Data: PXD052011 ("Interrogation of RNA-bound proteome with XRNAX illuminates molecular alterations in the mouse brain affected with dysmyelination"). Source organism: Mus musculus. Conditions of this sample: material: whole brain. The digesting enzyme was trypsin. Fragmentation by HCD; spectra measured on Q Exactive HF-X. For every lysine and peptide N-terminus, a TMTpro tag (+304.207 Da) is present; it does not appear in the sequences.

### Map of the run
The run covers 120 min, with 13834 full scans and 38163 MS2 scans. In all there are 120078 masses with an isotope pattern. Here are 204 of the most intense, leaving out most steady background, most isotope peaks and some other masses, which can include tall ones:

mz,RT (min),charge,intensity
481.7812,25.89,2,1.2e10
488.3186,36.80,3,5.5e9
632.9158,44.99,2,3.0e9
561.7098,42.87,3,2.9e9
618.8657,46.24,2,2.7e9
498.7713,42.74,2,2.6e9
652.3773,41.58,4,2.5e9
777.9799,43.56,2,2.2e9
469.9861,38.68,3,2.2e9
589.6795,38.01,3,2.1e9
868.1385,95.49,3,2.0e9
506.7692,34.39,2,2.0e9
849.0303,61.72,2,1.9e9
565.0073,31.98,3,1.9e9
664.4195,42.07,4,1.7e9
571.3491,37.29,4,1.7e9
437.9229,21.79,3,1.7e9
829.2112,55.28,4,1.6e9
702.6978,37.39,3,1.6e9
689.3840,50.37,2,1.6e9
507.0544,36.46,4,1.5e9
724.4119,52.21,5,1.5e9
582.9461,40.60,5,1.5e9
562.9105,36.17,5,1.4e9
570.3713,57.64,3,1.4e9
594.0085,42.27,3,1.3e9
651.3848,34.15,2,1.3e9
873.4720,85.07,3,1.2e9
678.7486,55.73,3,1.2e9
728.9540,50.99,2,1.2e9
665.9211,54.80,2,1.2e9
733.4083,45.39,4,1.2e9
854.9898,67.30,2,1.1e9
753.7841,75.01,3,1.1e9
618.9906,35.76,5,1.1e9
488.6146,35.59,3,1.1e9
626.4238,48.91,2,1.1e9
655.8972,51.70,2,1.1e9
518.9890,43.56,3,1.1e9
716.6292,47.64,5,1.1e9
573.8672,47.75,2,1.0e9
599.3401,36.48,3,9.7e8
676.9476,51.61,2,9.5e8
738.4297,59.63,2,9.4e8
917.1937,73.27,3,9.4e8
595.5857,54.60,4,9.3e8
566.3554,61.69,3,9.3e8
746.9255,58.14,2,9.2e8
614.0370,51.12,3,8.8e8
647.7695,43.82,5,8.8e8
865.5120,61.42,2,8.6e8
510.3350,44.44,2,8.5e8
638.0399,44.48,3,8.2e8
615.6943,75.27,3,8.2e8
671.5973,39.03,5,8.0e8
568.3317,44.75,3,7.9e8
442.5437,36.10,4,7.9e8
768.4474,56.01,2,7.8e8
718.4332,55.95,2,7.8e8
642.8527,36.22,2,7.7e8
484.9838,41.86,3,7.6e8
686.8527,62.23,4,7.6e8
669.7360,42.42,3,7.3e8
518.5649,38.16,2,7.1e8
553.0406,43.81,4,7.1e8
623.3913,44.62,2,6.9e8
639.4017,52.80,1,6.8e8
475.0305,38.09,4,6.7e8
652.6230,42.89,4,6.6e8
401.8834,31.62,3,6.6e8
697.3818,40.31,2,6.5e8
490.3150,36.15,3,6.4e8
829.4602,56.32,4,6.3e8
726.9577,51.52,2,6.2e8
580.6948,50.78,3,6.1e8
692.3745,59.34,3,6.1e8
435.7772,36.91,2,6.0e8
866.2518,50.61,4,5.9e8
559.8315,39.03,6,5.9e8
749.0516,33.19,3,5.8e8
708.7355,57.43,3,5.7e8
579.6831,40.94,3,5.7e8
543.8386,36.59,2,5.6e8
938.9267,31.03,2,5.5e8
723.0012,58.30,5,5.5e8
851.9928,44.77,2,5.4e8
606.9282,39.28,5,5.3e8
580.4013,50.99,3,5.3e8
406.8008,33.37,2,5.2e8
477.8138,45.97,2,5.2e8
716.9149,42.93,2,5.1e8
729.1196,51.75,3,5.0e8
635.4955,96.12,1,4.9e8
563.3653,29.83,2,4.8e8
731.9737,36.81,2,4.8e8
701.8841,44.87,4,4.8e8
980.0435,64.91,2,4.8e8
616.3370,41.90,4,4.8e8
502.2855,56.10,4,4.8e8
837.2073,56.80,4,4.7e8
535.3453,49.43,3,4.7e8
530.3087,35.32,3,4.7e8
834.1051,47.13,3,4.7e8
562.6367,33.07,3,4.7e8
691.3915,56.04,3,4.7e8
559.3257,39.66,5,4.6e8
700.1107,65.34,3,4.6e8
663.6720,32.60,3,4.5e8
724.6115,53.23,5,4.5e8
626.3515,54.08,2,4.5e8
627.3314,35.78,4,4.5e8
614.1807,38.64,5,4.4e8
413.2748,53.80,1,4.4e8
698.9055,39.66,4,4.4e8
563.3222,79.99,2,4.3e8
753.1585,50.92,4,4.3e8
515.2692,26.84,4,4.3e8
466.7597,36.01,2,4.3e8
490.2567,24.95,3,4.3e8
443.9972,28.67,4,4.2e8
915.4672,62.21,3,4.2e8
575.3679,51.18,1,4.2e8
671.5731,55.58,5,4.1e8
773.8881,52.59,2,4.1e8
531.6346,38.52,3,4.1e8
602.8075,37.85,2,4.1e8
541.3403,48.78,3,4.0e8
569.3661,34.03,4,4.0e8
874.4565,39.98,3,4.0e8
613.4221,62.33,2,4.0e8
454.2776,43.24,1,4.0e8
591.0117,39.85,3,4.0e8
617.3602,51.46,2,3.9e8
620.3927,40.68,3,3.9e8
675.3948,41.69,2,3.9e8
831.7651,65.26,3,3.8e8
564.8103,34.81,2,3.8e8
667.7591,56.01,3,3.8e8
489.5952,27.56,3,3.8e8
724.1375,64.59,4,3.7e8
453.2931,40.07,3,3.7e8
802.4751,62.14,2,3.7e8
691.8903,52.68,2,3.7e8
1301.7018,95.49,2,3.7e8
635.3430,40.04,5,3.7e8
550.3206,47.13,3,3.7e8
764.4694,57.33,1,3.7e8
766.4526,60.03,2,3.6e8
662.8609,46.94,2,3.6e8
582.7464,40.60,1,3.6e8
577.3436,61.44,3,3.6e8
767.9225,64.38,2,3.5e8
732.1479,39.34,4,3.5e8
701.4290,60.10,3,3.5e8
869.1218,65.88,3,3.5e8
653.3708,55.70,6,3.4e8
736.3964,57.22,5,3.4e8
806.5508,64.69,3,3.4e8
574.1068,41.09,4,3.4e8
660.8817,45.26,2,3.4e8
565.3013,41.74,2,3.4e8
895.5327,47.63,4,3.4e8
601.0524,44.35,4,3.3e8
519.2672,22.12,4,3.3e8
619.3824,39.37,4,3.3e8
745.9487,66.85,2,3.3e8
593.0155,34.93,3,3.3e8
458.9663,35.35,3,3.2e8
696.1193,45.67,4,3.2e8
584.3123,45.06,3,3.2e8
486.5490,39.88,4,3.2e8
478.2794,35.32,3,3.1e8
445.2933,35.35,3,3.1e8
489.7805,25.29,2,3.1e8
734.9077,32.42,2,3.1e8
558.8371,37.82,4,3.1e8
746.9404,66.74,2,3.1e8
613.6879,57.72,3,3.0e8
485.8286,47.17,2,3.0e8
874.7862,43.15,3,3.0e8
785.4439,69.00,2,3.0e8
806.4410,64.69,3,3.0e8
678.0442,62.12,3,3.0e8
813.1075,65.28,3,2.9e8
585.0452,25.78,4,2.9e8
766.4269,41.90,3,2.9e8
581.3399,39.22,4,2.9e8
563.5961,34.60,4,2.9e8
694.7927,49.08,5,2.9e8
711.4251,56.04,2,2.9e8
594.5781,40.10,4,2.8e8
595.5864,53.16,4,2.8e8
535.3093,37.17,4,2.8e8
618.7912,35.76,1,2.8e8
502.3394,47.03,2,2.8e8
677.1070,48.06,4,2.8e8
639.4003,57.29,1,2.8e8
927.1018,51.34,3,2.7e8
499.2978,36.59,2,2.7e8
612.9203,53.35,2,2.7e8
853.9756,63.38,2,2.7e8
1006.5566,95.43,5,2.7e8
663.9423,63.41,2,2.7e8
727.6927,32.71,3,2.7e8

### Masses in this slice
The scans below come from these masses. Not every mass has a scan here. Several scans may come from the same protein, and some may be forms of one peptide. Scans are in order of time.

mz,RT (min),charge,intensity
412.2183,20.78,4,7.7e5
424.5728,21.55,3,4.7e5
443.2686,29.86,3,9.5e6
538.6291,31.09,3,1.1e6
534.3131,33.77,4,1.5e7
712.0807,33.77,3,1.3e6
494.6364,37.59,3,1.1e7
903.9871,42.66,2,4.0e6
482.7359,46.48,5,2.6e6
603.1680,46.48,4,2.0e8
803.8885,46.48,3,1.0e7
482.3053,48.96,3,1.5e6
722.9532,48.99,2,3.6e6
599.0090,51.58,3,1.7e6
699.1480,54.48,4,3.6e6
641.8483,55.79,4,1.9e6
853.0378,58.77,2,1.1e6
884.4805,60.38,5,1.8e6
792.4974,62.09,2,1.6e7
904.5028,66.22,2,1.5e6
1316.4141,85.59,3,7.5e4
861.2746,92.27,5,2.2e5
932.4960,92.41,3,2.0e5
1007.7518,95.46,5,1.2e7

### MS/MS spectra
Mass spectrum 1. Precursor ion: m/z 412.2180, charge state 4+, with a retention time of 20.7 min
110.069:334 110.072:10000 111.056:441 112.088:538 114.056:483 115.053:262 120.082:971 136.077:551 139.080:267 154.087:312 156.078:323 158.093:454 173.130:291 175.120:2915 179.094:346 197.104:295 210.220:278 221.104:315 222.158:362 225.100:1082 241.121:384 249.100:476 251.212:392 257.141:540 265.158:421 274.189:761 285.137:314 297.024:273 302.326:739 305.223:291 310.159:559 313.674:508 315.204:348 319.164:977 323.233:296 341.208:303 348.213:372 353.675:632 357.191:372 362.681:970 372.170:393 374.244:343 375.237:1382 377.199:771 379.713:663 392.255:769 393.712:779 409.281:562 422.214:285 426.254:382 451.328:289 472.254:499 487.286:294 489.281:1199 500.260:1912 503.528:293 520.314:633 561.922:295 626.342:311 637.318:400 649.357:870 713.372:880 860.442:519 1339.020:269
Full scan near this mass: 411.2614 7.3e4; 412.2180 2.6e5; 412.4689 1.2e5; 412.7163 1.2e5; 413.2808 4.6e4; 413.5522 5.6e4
Top hit: SQEHFSHNTVR [99%]
Annotated peaks: 110.072 = H immonium, 175.120 = y1, 375.237 = y3, 489.281 = y4, 225.100 = int. SH, 120.082 = F immonium, 713.372 = y6, 649.357 = b3, 393.712 = b4^2+, 392.255 = b1, 274.189 = y2, 520.314 = b2, 257.141 = int. HF-28, 112.088 = R-17 immonium, 860.442 = y7, 313.674 = y5^2+, 472.254 = y4-17, 158.093 = y1-17, 372.170 = int. HFS, 357.191 = y6^2+, 285.137 = int. HF, 626.342 = y5, 197.104 = int. SH-28, 422.214 = y7-17^2+

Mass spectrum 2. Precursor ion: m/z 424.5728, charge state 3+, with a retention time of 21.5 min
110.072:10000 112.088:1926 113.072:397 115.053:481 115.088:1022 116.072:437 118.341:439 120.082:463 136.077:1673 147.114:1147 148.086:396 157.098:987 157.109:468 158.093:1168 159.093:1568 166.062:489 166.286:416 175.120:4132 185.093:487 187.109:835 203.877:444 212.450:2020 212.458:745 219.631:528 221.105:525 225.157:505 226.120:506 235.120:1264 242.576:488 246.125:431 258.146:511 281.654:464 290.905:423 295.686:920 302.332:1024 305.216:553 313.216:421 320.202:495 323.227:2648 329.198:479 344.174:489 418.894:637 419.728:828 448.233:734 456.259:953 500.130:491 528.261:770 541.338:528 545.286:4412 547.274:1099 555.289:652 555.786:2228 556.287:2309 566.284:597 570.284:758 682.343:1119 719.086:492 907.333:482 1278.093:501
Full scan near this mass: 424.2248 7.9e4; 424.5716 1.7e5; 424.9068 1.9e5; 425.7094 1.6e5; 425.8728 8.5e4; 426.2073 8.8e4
Top hit: ERHPSWR [99%]
Annotated peaks: 110.072 = H immonium, 545.286 = y4, 175.120 = y1, 112.088 = R-17 immonium, 159.093 = W immonium, 235.120 = int. HP, 158.093 = y1-17, 682.343 = y5, 157.098 = int. PS-28, 456.259 = b5^2+, 295.686 = b2^2+, 419.728 = y6^2+, 528.261 = y4-17, 448.233 = y3, 418.894 = p-17^3+, 305.216 = intact tag, 344.174 = y2-17, 185.093 = int. PS, 157.109 = y1-18

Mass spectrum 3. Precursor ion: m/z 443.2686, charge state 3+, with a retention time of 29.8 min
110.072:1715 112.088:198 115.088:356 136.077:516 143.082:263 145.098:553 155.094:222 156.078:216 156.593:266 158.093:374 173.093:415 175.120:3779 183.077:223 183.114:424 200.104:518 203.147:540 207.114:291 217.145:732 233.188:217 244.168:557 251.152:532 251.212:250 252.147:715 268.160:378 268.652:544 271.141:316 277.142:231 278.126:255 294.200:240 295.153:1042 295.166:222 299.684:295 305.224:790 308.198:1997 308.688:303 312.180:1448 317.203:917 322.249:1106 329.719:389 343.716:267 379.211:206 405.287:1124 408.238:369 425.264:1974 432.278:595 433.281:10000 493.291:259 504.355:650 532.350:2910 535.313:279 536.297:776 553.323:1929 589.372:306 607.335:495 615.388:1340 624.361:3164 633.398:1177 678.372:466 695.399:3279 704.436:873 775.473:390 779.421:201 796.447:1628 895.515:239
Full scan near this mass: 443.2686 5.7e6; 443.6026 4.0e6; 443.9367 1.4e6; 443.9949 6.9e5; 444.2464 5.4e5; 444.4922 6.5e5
Top hit: QVTAAQLHR [99%]
Annotated peaks: 175.120 = y1, 695.399 = y6, 624.361 = y5, 425.264 = y3, 553.323 = y4, 110.072 = H immonium, 796.447 = y7, 312.180 = y2, 615.388 = b3-18, 633.398 = b3, 295.153 = y2-17, 704.436 = b4, 536.297 = y4-17, 145.098 = int. TA-28, 268.652 = y4-17^2+, 251.152 = int. LH, 200.104 = int. AQ, 607.335 = y5-17, 678.372 = y6-17, 173.093 = int. TA, 775.473 = b5, 158.093 = y1-17, 408.238 = y3-17, 115.088 = int. AA-28, 271.141 = int. AAQ, 535.313 = y4-18, 156.593 = y2^2+, 143.082 = int. AA, 895.515 = y8, 379.211 = int. QLH, 779.421 = y7-17, 112.088 = R-17 immonium

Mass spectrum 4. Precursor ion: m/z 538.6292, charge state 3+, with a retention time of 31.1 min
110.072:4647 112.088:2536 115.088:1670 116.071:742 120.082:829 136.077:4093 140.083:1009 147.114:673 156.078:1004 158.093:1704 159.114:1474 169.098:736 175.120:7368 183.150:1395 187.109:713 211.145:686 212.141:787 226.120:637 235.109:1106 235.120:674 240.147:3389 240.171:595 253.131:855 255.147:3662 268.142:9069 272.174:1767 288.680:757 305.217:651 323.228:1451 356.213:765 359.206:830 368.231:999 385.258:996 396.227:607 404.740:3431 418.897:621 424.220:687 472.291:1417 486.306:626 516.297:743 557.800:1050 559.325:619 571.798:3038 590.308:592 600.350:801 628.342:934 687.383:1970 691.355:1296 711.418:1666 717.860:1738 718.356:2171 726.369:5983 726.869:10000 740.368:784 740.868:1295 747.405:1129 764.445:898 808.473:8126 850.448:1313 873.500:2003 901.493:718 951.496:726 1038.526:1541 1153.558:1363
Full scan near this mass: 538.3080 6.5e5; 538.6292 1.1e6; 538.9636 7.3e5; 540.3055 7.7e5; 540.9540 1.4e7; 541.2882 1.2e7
Top hit: RDSTYSQLSPR [99%]
Annotated peaks: 175.120 = y1, 136.077 = Y immonium, 255.147 = y2-17, 571.798 = b7^2+, 112.088 = R-17 immonium, 687.383 = y6, 272.174 = y2, 158.093 = y1-17, 1038.526 = y9, 472.291 = y4, 1153.558 = y10, 850.448 = y7, 747.405 = b4-17, 628.342 = b8^2+, 359.206 = y3, 600.350 = y5, 288.680 = b2^2+, 951.496 = y8, 305.217 = intact tag, 559.325 = b2-17

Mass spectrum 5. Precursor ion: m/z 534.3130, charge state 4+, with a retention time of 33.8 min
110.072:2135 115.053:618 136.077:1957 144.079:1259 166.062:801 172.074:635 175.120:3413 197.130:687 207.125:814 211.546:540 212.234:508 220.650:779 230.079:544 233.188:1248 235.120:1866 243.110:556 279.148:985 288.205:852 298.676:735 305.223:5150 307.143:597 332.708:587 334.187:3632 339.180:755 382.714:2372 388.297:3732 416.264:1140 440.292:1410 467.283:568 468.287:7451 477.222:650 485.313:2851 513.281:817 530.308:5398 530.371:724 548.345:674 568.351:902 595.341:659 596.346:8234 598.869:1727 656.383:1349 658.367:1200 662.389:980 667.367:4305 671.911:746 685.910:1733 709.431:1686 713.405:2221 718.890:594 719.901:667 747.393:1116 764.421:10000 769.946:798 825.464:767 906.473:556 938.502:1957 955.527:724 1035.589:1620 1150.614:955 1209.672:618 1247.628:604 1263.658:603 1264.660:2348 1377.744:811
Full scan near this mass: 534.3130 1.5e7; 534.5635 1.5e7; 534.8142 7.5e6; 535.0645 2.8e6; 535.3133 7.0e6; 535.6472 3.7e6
Top hit: YQINDKPHNQIR [99%]
Annotated peaks: 764.421 = y6, 596.346 = b2, 468.287 = b1, 530.308 = y4, 667.367 = y5, 334.187 = y5^2+, 175.120 = y1, 382.714 = y6^2+, 713.405 = y9^2+, 110.072 = H immonium, 136.077 = Y immonium, 938.502 = b5, 235.120 = int. PH, 685.910 = b6^2+, 598.869 = y7^2+, 709.431 = b3, 440.292 = a1, 656.383 = y8^2+, 416.264 = y3, 747.393 = y6-17, 662.389 = int. NDK, 568.351 = a2, 288.205 = y2, 513.281 = y4-17, 207.125 = int. PH-28, 769.946 = y10^2+, 825.464 = y11-17^2+, 477.222 = int. PHNQ, 243.110 = int. NQ, 230.079 = int. ND

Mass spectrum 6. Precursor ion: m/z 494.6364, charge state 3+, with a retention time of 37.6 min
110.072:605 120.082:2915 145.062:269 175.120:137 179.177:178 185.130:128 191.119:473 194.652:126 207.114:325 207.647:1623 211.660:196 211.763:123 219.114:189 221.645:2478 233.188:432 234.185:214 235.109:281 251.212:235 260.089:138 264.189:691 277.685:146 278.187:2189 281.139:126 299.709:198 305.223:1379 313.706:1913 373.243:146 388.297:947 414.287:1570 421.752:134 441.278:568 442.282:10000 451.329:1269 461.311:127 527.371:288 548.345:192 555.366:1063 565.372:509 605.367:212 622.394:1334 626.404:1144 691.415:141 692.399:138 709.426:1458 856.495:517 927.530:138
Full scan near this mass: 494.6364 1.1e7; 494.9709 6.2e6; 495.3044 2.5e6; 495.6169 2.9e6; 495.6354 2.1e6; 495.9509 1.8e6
Top hit: HIAFSGNK [99%]
Annotated peaks: 442.282 = b1, 120.082 = F immonium, 221.645 = b1^2+, 278.187 = b2^2+, 313.706 = b3^2+, 414.287 = a1, 709.426 = y4, 622.394 = y3, 451.329 = y1, 626.404 = b3, 555.366 = b2, 110.072 = H immonium, 856.495 = y5, 565.372 = y2, 191.119 = int. AF-28, 527.371 = a2, 145.062 = int. SG, 605.367 = y3-17, 548.345 = y2-17, 219.114 = int. AF, 691.415 = y4-18, 692.399 = y4-17, 927.530 = y6, 421.752 = b5-18^2+, 185.130 = int. IA

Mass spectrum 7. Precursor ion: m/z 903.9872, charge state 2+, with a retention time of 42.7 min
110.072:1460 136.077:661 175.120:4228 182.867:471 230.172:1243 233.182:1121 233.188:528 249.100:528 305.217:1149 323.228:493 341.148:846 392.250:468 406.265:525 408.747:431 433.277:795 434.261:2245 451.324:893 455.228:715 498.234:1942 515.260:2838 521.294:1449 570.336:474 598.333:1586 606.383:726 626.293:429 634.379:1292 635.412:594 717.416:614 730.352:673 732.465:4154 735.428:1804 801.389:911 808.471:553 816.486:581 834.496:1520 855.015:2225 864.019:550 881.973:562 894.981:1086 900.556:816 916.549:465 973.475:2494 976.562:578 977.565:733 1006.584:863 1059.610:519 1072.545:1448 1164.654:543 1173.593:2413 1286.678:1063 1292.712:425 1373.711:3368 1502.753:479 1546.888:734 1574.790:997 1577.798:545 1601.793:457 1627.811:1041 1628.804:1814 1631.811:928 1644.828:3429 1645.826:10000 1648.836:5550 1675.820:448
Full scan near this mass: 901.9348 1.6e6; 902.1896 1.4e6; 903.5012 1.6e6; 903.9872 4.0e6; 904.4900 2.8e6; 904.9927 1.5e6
Top hit: ESLTVATASQPGADR [99%]
Annotated peaks: 175.120 = y1, 1373.711 = y14, 515.260 = y5, 973.475 = y10, 1173.593 = y12, 434.261 = b1, 498.234 = y5-17, 735.428 = b4, 834.496 = b5, 521.294 = b2, 1072.545 = y11, 634.379 = b3, 305.217 = intact tag, 894.981 = p-18^2+, 1286.678 = y13, 801.389 = y8, 1006.584 = b7, 341.148 = int. PGAD, 606.383 = a3, 730.352 = y7, 717.416 = b4-18, 816.486 = b5-18, 1164.654 = b9, 406.265 = a1, 1059.610 = b8-18, 626.293 = y6-17, 1292.712 = b10

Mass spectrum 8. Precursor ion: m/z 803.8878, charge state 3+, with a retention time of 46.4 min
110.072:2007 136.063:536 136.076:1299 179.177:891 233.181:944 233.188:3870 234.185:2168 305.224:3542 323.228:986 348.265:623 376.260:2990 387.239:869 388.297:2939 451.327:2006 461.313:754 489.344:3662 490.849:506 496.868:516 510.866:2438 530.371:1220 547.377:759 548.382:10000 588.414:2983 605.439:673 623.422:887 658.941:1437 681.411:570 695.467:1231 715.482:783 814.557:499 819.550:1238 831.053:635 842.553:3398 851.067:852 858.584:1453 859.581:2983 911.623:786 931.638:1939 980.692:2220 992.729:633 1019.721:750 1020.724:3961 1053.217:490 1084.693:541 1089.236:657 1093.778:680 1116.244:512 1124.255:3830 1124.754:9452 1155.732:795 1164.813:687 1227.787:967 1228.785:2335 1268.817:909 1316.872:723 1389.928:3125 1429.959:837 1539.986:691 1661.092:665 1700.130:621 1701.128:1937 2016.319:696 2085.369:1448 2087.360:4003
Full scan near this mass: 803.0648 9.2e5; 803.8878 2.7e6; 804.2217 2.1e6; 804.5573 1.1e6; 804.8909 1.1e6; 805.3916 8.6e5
Top hit: ALVKPQAIKPK [99%]
Annotated peaks: 548.382 = y2, 1020.724 = b4, 489.344 = b2, 842.553 = int. PQAIK, 1389.928 = y7, 376.260 = b1, 588.414 = b3, 510.866 = b4^2+, 980.692 = y3, 451.327 = y1, 931.638 = b9^2+, 658.941 = b7^2+, 695.467 = y7^2+, 530.371 = y2-18, 623.422 = b6^2+, 1429.959 = b8, 911.623 = y8^2+, 715.482 = b8^2+, 1316.872 = b7, 1164.813 = y5, 1093.778 = y4, 992.729 = a4, 348.265 = a1, 490.849 = y3^2+

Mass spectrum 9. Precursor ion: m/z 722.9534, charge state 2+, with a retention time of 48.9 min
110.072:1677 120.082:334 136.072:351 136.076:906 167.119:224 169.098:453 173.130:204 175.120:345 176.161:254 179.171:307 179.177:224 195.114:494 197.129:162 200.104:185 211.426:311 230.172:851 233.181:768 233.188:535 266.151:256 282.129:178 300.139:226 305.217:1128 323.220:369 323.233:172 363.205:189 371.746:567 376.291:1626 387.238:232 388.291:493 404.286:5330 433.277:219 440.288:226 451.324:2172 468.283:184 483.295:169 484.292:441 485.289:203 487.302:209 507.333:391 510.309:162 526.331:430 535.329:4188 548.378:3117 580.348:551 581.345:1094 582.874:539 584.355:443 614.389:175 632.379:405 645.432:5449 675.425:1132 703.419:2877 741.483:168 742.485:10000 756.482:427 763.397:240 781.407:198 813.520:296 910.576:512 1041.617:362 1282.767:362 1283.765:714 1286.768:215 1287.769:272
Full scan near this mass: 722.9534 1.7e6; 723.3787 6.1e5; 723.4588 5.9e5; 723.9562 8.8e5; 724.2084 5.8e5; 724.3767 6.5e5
Top hit: VMPAPPPK [99%]
Annotated peaks: 742.485 = y4, 645.432 = y3, 404.286 = b1, 535.329 = b2, 548.378 = y2, 703.419 = b4, 451.324 = y1, 376.291 = a1, 675.425 = a4, 305.217 = intact tag, 371.746 = y4^2+, 910.576 = y6, 195.114 = int. PP, 169.098 = int. PA, 632.379 = b3, 507.333 = a2, 1041.617 = y7, 813.520 = y5, 266.151 = int. PAP, 300.139 = int. MPA, 167.119 = int. PP-28, 363.205 = int. PAPP

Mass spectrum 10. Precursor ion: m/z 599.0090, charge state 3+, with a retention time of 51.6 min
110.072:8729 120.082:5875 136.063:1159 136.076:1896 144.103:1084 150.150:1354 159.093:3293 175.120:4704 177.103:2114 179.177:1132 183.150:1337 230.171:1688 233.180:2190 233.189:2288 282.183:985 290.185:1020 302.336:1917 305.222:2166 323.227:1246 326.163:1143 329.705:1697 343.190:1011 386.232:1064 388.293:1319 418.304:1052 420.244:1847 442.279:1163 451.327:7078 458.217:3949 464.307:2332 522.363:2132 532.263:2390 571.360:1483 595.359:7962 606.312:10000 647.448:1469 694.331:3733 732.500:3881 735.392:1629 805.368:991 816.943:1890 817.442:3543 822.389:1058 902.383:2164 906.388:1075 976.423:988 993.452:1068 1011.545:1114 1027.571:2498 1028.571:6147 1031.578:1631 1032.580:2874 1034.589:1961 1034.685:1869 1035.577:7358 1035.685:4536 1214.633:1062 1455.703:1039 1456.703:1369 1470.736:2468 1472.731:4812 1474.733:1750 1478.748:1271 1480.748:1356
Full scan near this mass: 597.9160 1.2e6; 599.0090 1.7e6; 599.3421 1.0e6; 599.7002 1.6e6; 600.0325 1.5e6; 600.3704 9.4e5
Top hit: DADWRDPLAK [95%]
Annotated peaks: 606.312 = b3, 595.359 = y7^2+, 451.327 = y1, 458.217 = int. DWR, 732.500 = y4, 159.093 = W immonium, 532.263 = b6^2+, 522.363 = y2, 420.244 = b1, 282.183 = int. PLA

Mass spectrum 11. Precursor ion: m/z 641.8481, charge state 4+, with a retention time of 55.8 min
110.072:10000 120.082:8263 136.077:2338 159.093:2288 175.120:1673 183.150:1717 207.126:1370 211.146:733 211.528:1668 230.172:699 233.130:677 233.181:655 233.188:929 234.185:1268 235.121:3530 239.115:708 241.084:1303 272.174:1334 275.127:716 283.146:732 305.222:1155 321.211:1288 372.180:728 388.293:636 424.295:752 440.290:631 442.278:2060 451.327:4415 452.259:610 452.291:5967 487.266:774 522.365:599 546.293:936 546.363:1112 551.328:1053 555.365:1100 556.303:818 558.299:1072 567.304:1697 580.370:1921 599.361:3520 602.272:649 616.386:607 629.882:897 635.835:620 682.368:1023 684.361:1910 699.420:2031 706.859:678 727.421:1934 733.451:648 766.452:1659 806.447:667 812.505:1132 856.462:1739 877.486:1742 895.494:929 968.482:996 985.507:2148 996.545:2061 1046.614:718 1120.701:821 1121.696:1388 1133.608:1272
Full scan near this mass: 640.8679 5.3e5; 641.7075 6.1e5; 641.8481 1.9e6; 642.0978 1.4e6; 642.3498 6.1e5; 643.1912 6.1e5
Top hit: FFQEEVIPHHTEWEK [99%]
Annotated peaks: 110.072 = H immonium, 120.082 = F immonium, 452.291 = b1, 451.327 = y1, 235.121 = int. PH, 599.361 = b2, 159.093 = W immonium, 985.507 = b5, 996.545 = y5, 699.420 = a3, 727.421 = b3, 580.370 = y2, 684.361 = y8^2+, 877.486 = y4-18, 856.462 = b4, 183.150 = int. IP-28, 567.304 = y6^2+, 766.452 = y3, 207.126 = int. PH-28, 1133.608 = y6, 558.299 = y6-18^2+, 968.482 = b5-17, 895.494 = y4, 424.295 = a1, 211.146 = int. IP, 372.180 = int. PHH, 275.127 = int. HH, 239.115 = int. HT, 602.272 = int. PHHTE, 635.835 = y7^2+

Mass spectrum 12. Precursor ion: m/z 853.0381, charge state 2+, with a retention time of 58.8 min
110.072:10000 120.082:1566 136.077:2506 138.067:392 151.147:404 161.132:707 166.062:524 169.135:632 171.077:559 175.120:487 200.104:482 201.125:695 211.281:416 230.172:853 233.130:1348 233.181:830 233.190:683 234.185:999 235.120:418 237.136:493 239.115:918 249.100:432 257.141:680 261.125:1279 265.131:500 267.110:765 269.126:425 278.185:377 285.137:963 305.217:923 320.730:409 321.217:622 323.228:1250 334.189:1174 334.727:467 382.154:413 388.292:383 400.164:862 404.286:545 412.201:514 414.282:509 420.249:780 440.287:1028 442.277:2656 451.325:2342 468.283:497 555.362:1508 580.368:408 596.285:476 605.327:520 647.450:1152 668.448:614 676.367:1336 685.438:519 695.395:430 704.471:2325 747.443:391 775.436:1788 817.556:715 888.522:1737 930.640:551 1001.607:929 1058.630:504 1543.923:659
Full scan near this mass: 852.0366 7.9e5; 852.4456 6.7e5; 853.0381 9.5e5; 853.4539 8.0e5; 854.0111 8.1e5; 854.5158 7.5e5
Top hit: DQGAVLLGPVK [99%]
Annotated peaks: 451.325 = y1, 704.471 = y4, 775.436 = b5, 888.522 = b6, 676.367 = b4, 647.450 = y3, 1001.607 = b7, 305.217 = intact tag, 420.249 = b1, 817.556 = y5, 930.640 = y6, 605.327 = b3, 1058.630 = b8, 747.443 = a5

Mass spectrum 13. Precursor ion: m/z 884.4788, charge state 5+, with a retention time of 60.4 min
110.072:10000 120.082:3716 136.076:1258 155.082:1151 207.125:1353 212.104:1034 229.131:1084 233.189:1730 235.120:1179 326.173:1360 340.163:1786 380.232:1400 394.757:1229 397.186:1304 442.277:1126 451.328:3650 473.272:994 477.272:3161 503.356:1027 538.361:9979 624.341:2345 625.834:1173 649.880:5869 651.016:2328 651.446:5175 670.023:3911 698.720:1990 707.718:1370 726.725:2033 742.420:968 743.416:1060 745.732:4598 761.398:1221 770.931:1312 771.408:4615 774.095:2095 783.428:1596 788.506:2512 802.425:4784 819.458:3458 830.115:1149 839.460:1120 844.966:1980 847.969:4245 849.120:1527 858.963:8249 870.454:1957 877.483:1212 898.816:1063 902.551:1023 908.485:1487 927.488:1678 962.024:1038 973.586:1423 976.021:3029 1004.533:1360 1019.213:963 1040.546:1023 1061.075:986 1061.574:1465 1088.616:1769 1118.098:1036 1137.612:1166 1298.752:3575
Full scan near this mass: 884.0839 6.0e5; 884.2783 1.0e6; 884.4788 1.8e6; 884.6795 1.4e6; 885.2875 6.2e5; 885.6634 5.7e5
Top hit: GDFFPPERPQQLPHGLGGIGM[Oxidation]GLGPGGQPIDANHLSK as its M+2 isotope [90%]; else GDFFPPERPQQLPHGLGGIGMGLGP[Oxidation]GGQPIDANHLSK as its M+2 isotope [5%]
Annotated peaks (top candidate): 110.072 = H immonium, 538.361 = y2, 858.963 = b12^2+, 649.880 = y9^2+, 651.446 = y3, 802.425 = b11^2+, 771.408 = b4, 745.732 = b18^3+, 847.969 = y14^2+, 670.023 = b15^3+, 120.082 = F immonium, 451.328 = y1, 1298.752 = y9, 819.458 = y13^2+, 477.272 = b2, 976.021 = b14^2+, 788.506 = y4, 624.341 = b3, 651.016 = b14^3+, 726.725 = b17^3+, 870.454 = b22^3+, 340.163 = int. PGGQ, 1088.616 = y7, 783.428 = b19^3+, 1061.574 = b16^2+ isotope, 973.586 = y6, 707.718 = b16^3+, 326.173 = int. PID, 1004.533 = b15^2+, 207.125 = int. PH-28, 770.931 = y12^2+, 394.757 = y4^2+, 235.120 = int. PH, 625.834 = b8^2+, 155.082 = int. GP, 839.460 = y14-17^2+, 743.416 = a4, 1118.098 = b18^2+, 212.104 = int. GPG, 902.551 = y5, 1061.075 = b16^2+, 742.420 = y11^2+

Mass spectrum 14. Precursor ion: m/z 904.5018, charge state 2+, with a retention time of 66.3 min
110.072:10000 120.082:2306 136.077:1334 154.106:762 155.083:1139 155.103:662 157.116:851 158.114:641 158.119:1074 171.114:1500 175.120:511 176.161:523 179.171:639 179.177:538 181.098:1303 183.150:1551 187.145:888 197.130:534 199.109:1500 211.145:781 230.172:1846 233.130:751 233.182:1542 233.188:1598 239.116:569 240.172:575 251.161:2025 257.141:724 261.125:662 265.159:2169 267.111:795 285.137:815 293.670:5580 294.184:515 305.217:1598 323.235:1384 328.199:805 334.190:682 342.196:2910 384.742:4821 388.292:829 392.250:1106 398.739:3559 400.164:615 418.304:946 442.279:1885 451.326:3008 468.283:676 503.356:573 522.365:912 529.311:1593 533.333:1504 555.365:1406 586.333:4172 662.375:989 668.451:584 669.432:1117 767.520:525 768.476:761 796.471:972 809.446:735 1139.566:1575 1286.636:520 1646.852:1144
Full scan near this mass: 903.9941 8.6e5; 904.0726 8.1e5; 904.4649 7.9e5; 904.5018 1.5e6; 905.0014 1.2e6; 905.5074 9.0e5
Top hit: LDEFTNDFAK [90%]
Annotated peaks: 451.326 = y1, 120.082 = F immonium, 305.217 = intact tag, 1139.566 = b7, 533.333 = b2, 669.432 = y3, 662.375 = b3, 418.304 = b1, 522.365 = y2, 809.446 = b4, 1286.636 = b8

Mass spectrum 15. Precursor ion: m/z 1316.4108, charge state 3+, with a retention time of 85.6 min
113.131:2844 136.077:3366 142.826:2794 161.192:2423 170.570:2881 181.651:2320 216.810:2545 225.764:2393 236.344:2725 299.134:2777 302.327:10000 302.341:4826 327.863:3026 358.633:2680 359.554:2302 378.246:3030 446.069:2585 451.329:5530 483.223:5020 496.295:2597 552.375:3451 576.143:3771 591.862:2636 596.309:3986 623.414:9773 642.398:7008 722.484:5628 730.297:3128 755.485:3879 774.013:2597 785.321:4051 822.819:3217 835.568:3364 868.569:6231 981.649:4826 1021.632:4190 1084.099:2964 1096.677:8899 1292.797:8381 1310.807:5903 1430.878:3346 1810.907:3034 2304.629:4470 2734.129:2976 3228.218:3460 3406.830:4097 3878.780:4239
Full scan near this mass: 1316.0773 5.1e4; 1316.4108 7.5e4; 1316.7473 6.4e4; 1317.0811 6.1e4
Top hit: SIHIILDLTPNYQGQNAWFLPAQADIVATK as its M+1 isotope [70%]; else SIHIILDLTPNYQGQN[Deamidated]AWFLPAQADIVATK [10%]; else SIHIILDLTPN[Deamidated]YQGQNAWFLPAQADIVATK [5%]
Annotated peaks (top candidate): 623.414 = y3, 1096.677 = b7, 1292.797 = b9-18, 642.398 = b3, 868.569 = b5, 1310.807 = b9, 722.484 = y4, 451.329 = y1, 483.223 = int. PAQAD, 981.649 = b6, 1021.632 = y7, 596.309 = int. PAQADI, 755.485 = b4, 552.375 = y2, 136.077 = Y immonium, 835.568 = y5, 1430.878 = y11, 378.246 = b4^2+

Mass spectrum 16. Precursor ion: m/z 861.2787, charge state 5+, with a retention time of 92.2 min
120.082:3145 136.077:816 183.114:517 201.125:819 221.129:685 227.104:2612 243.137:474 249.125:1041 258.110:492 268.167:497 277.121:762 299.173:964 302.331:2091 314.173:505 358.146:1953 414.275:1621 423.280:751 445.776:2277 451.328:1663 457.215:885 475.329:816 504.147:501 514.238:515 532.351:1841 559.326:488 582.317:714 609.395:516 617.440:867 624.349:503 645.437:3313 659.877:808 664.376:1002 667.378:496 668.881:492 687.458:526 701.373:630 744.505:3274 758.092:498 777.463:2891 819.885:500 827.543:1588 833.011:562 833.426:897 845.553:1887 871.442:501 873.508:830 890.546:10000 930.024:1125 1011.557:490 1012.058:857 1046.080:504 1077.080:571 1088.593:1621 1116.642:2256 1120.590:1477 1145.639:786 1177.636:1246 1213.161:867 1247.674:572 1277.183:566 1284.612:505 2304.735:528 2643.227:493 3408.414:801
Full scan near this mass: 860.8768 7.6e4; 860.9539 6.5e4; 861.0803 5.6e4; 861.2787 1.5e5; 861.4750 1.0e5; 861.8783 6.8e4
Top hit: GIGIVTFEQSIEAVQAISM[Oxidation]FN[Deamidated]GQLLFDRPMHVK as its M+1 isotope [30%]; else GIGIVTFEQSIEAVQAISM[Oxidation]FNGQLLFDRPMHVK as its M+2 isotope [30%]; else GIGIVTFEQSIEAVQAISM[Oxidation]FNGQ[Deamidated]LLFDRPMHVK as its M+1 isotope [15%]; else GIGIVTFEQSIEAVQAISMFNGQLLFDRPM[Oxidation]HVK as its M+2 isotope [10%]
Annotated peaks (top candidate): 645.437 = b4, 744.505 = b5, 120.082 = F immonium, 845.553 = b6, 532.351 = b3, 451.328 = y1, 827.543 = b6-18, 1177.636 = y17^2+, 299.173 = int. AVQ, 617.440 = a4, 1213.161 = y18^2+, 475.329 = b2, 1145.639 = y17-64^2+, 1277.183 = y19^2+, 687.458 = y3, 667.378 = y8^2+

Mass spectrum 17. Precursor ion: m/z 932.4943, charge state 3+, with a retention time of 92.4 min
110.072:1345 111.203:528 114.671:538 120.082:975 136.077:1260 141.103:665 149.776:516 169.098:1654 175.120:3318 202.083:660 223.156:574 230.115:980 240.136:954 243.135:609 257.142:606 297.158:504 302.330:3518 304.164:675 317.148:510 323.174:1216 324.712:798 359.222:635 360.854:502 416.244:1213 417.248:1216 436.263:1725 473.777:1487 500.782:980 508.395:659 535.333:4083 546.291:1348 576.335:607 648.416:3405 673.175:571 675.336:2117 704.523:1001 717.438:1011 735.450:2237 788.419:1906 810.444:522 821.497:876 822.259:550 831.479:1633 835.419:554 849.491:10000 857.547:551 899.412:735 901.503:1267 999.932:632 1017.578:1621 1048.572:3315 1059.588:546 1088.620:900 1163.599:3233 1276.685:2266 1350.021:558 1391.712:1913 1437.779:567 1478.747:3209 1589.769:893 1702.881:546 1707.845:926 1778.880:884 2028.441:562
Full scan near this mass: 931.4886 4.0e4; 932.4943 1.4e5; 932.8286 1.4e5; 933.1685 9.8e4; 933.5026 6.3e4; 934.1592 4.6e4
Top hit: MVISNPAATQSDIDFLIEEIER [99%]
Annotated peaks: 849.491 = b5, 535.333 = b2, 648.416 = b3, 175.120 = y1, 1048.572 = y8, 1163.599 = y9, 1478.747 = y12, 1276.685 = y10, 735.450 = b4, 675.336 = y5, 1391.712 = y11, 788.419 = y6, 436.263 = b1, 169.098 = int. PA, 831.479 = b5-18, 1017.578 = b7, 546.291 = y4, 901.503 = y7, 417.248 = y3, 717.438 = b4-18, 230.115 = int. TQ, 120.082 = F immonium, 240.136 = int. PAA, 1707.845 = y14, 1088.620 = b8, 1589.769 = y13-17, 1778.880 = y15, 821.497 = a5, 304.164 = y2, 141.103 = int. PA-28, 202.083 = int. SN, 243.135 = int. IE, 317.148 = int. TQS

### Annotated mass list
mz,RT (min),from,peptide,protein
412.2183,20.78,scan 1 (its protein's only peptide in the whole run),SQEHFSHNTVR,Ppp3cb (rests on one peptide)
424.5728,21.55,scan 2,ERHPSWR,Eif4b
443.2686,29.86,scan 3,QVTAAQLHR,Mrpl13
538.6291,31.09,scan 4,RDSTYSQLSPR,Elfn2
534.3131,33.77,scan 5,YQINDKPHNQIR,Mrps30
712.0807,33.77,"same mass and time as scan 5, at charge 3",YQINDKPHNQIR,Mrps30
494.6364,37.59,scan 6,HIAFSGNK,Mrpl13
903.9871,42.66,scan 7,ESLTVATASQPGADR,Rbbp6
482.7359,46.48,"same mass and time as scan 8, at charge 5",ALVKPQAIKPK,Rpl29
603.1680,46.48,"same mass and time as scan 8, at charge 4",ALVKPQAIKPK,Rpl29
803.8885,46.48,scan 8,ALVKPQAIKPK,Rpl29
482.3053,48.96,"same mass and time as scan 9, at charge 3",VMPAPPPK,Eif4b
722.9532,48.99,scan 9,VMPAPPPK,Eif4b
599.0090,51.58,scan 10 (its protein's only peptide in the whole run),DADWRDPLAK,Cwc22 (rests on one peptide)
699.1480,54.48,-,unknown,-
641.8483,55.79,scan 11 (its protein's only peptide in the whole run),FFQEEVIPHHTEWEK,Acadl (rests on one peptide)
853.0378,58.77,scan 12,DQGAVLLGPVK,Map6
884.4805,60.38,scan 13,GDFFPPERPQQLPHGLGGIGM[Oxidation]GLGPGGQPIDANHLSK as its M+2 isotope (site uncertain),Hnrnpm
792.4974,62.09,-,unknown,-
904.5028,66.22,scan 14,LDEFTNDFAK,Rbbp6
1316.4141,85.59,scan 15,SIHIILDLTPNYQGQNAWFLPAQADIVATK as its M+1 isotope (uncertain),Slc3a2
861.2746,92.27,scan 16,GIGIVTFEQSIEAVQAISM[Oxidation]FN[Deamidated]GQLLFDRPMHVK as its M+1 isotope (modification uncertain),Hnrnpm
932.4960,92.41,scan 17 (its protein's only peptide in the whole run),MVISNPAATQSDIDFLIEEIER,Gad1 (rests on one peptide)
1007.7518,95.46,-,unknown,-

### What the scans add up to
- Scans 2 and 9: 2 peptides of Eukaryotic translation initiation factor 4B (Eif4b, Q8BGD9). These scans cover residues 402-408 and 473-480 of its 611 residues.
- Scans 3 and 6: 2 peptides of Large ribosomal subunit protein uL13m (Mrpl13, Q9D1P0). These scans cover residues 64-71 and 89-97 of its 178 residues.
- Scans 7 and 14: 2 peptides of E3 ubiquitin-protein ligase RBBP6 (Rbbp6, P97868). These scans cover residues 659-668 and 1675-1689 of its 1790 residues.
- Scans 13 and 16: 2 peptides of Heterogeneous nuclear ribonucleoprotein M (Hnrnpm, Q9D0E1). These scans cover residues 244-276 and 285-321 of its 729 residues.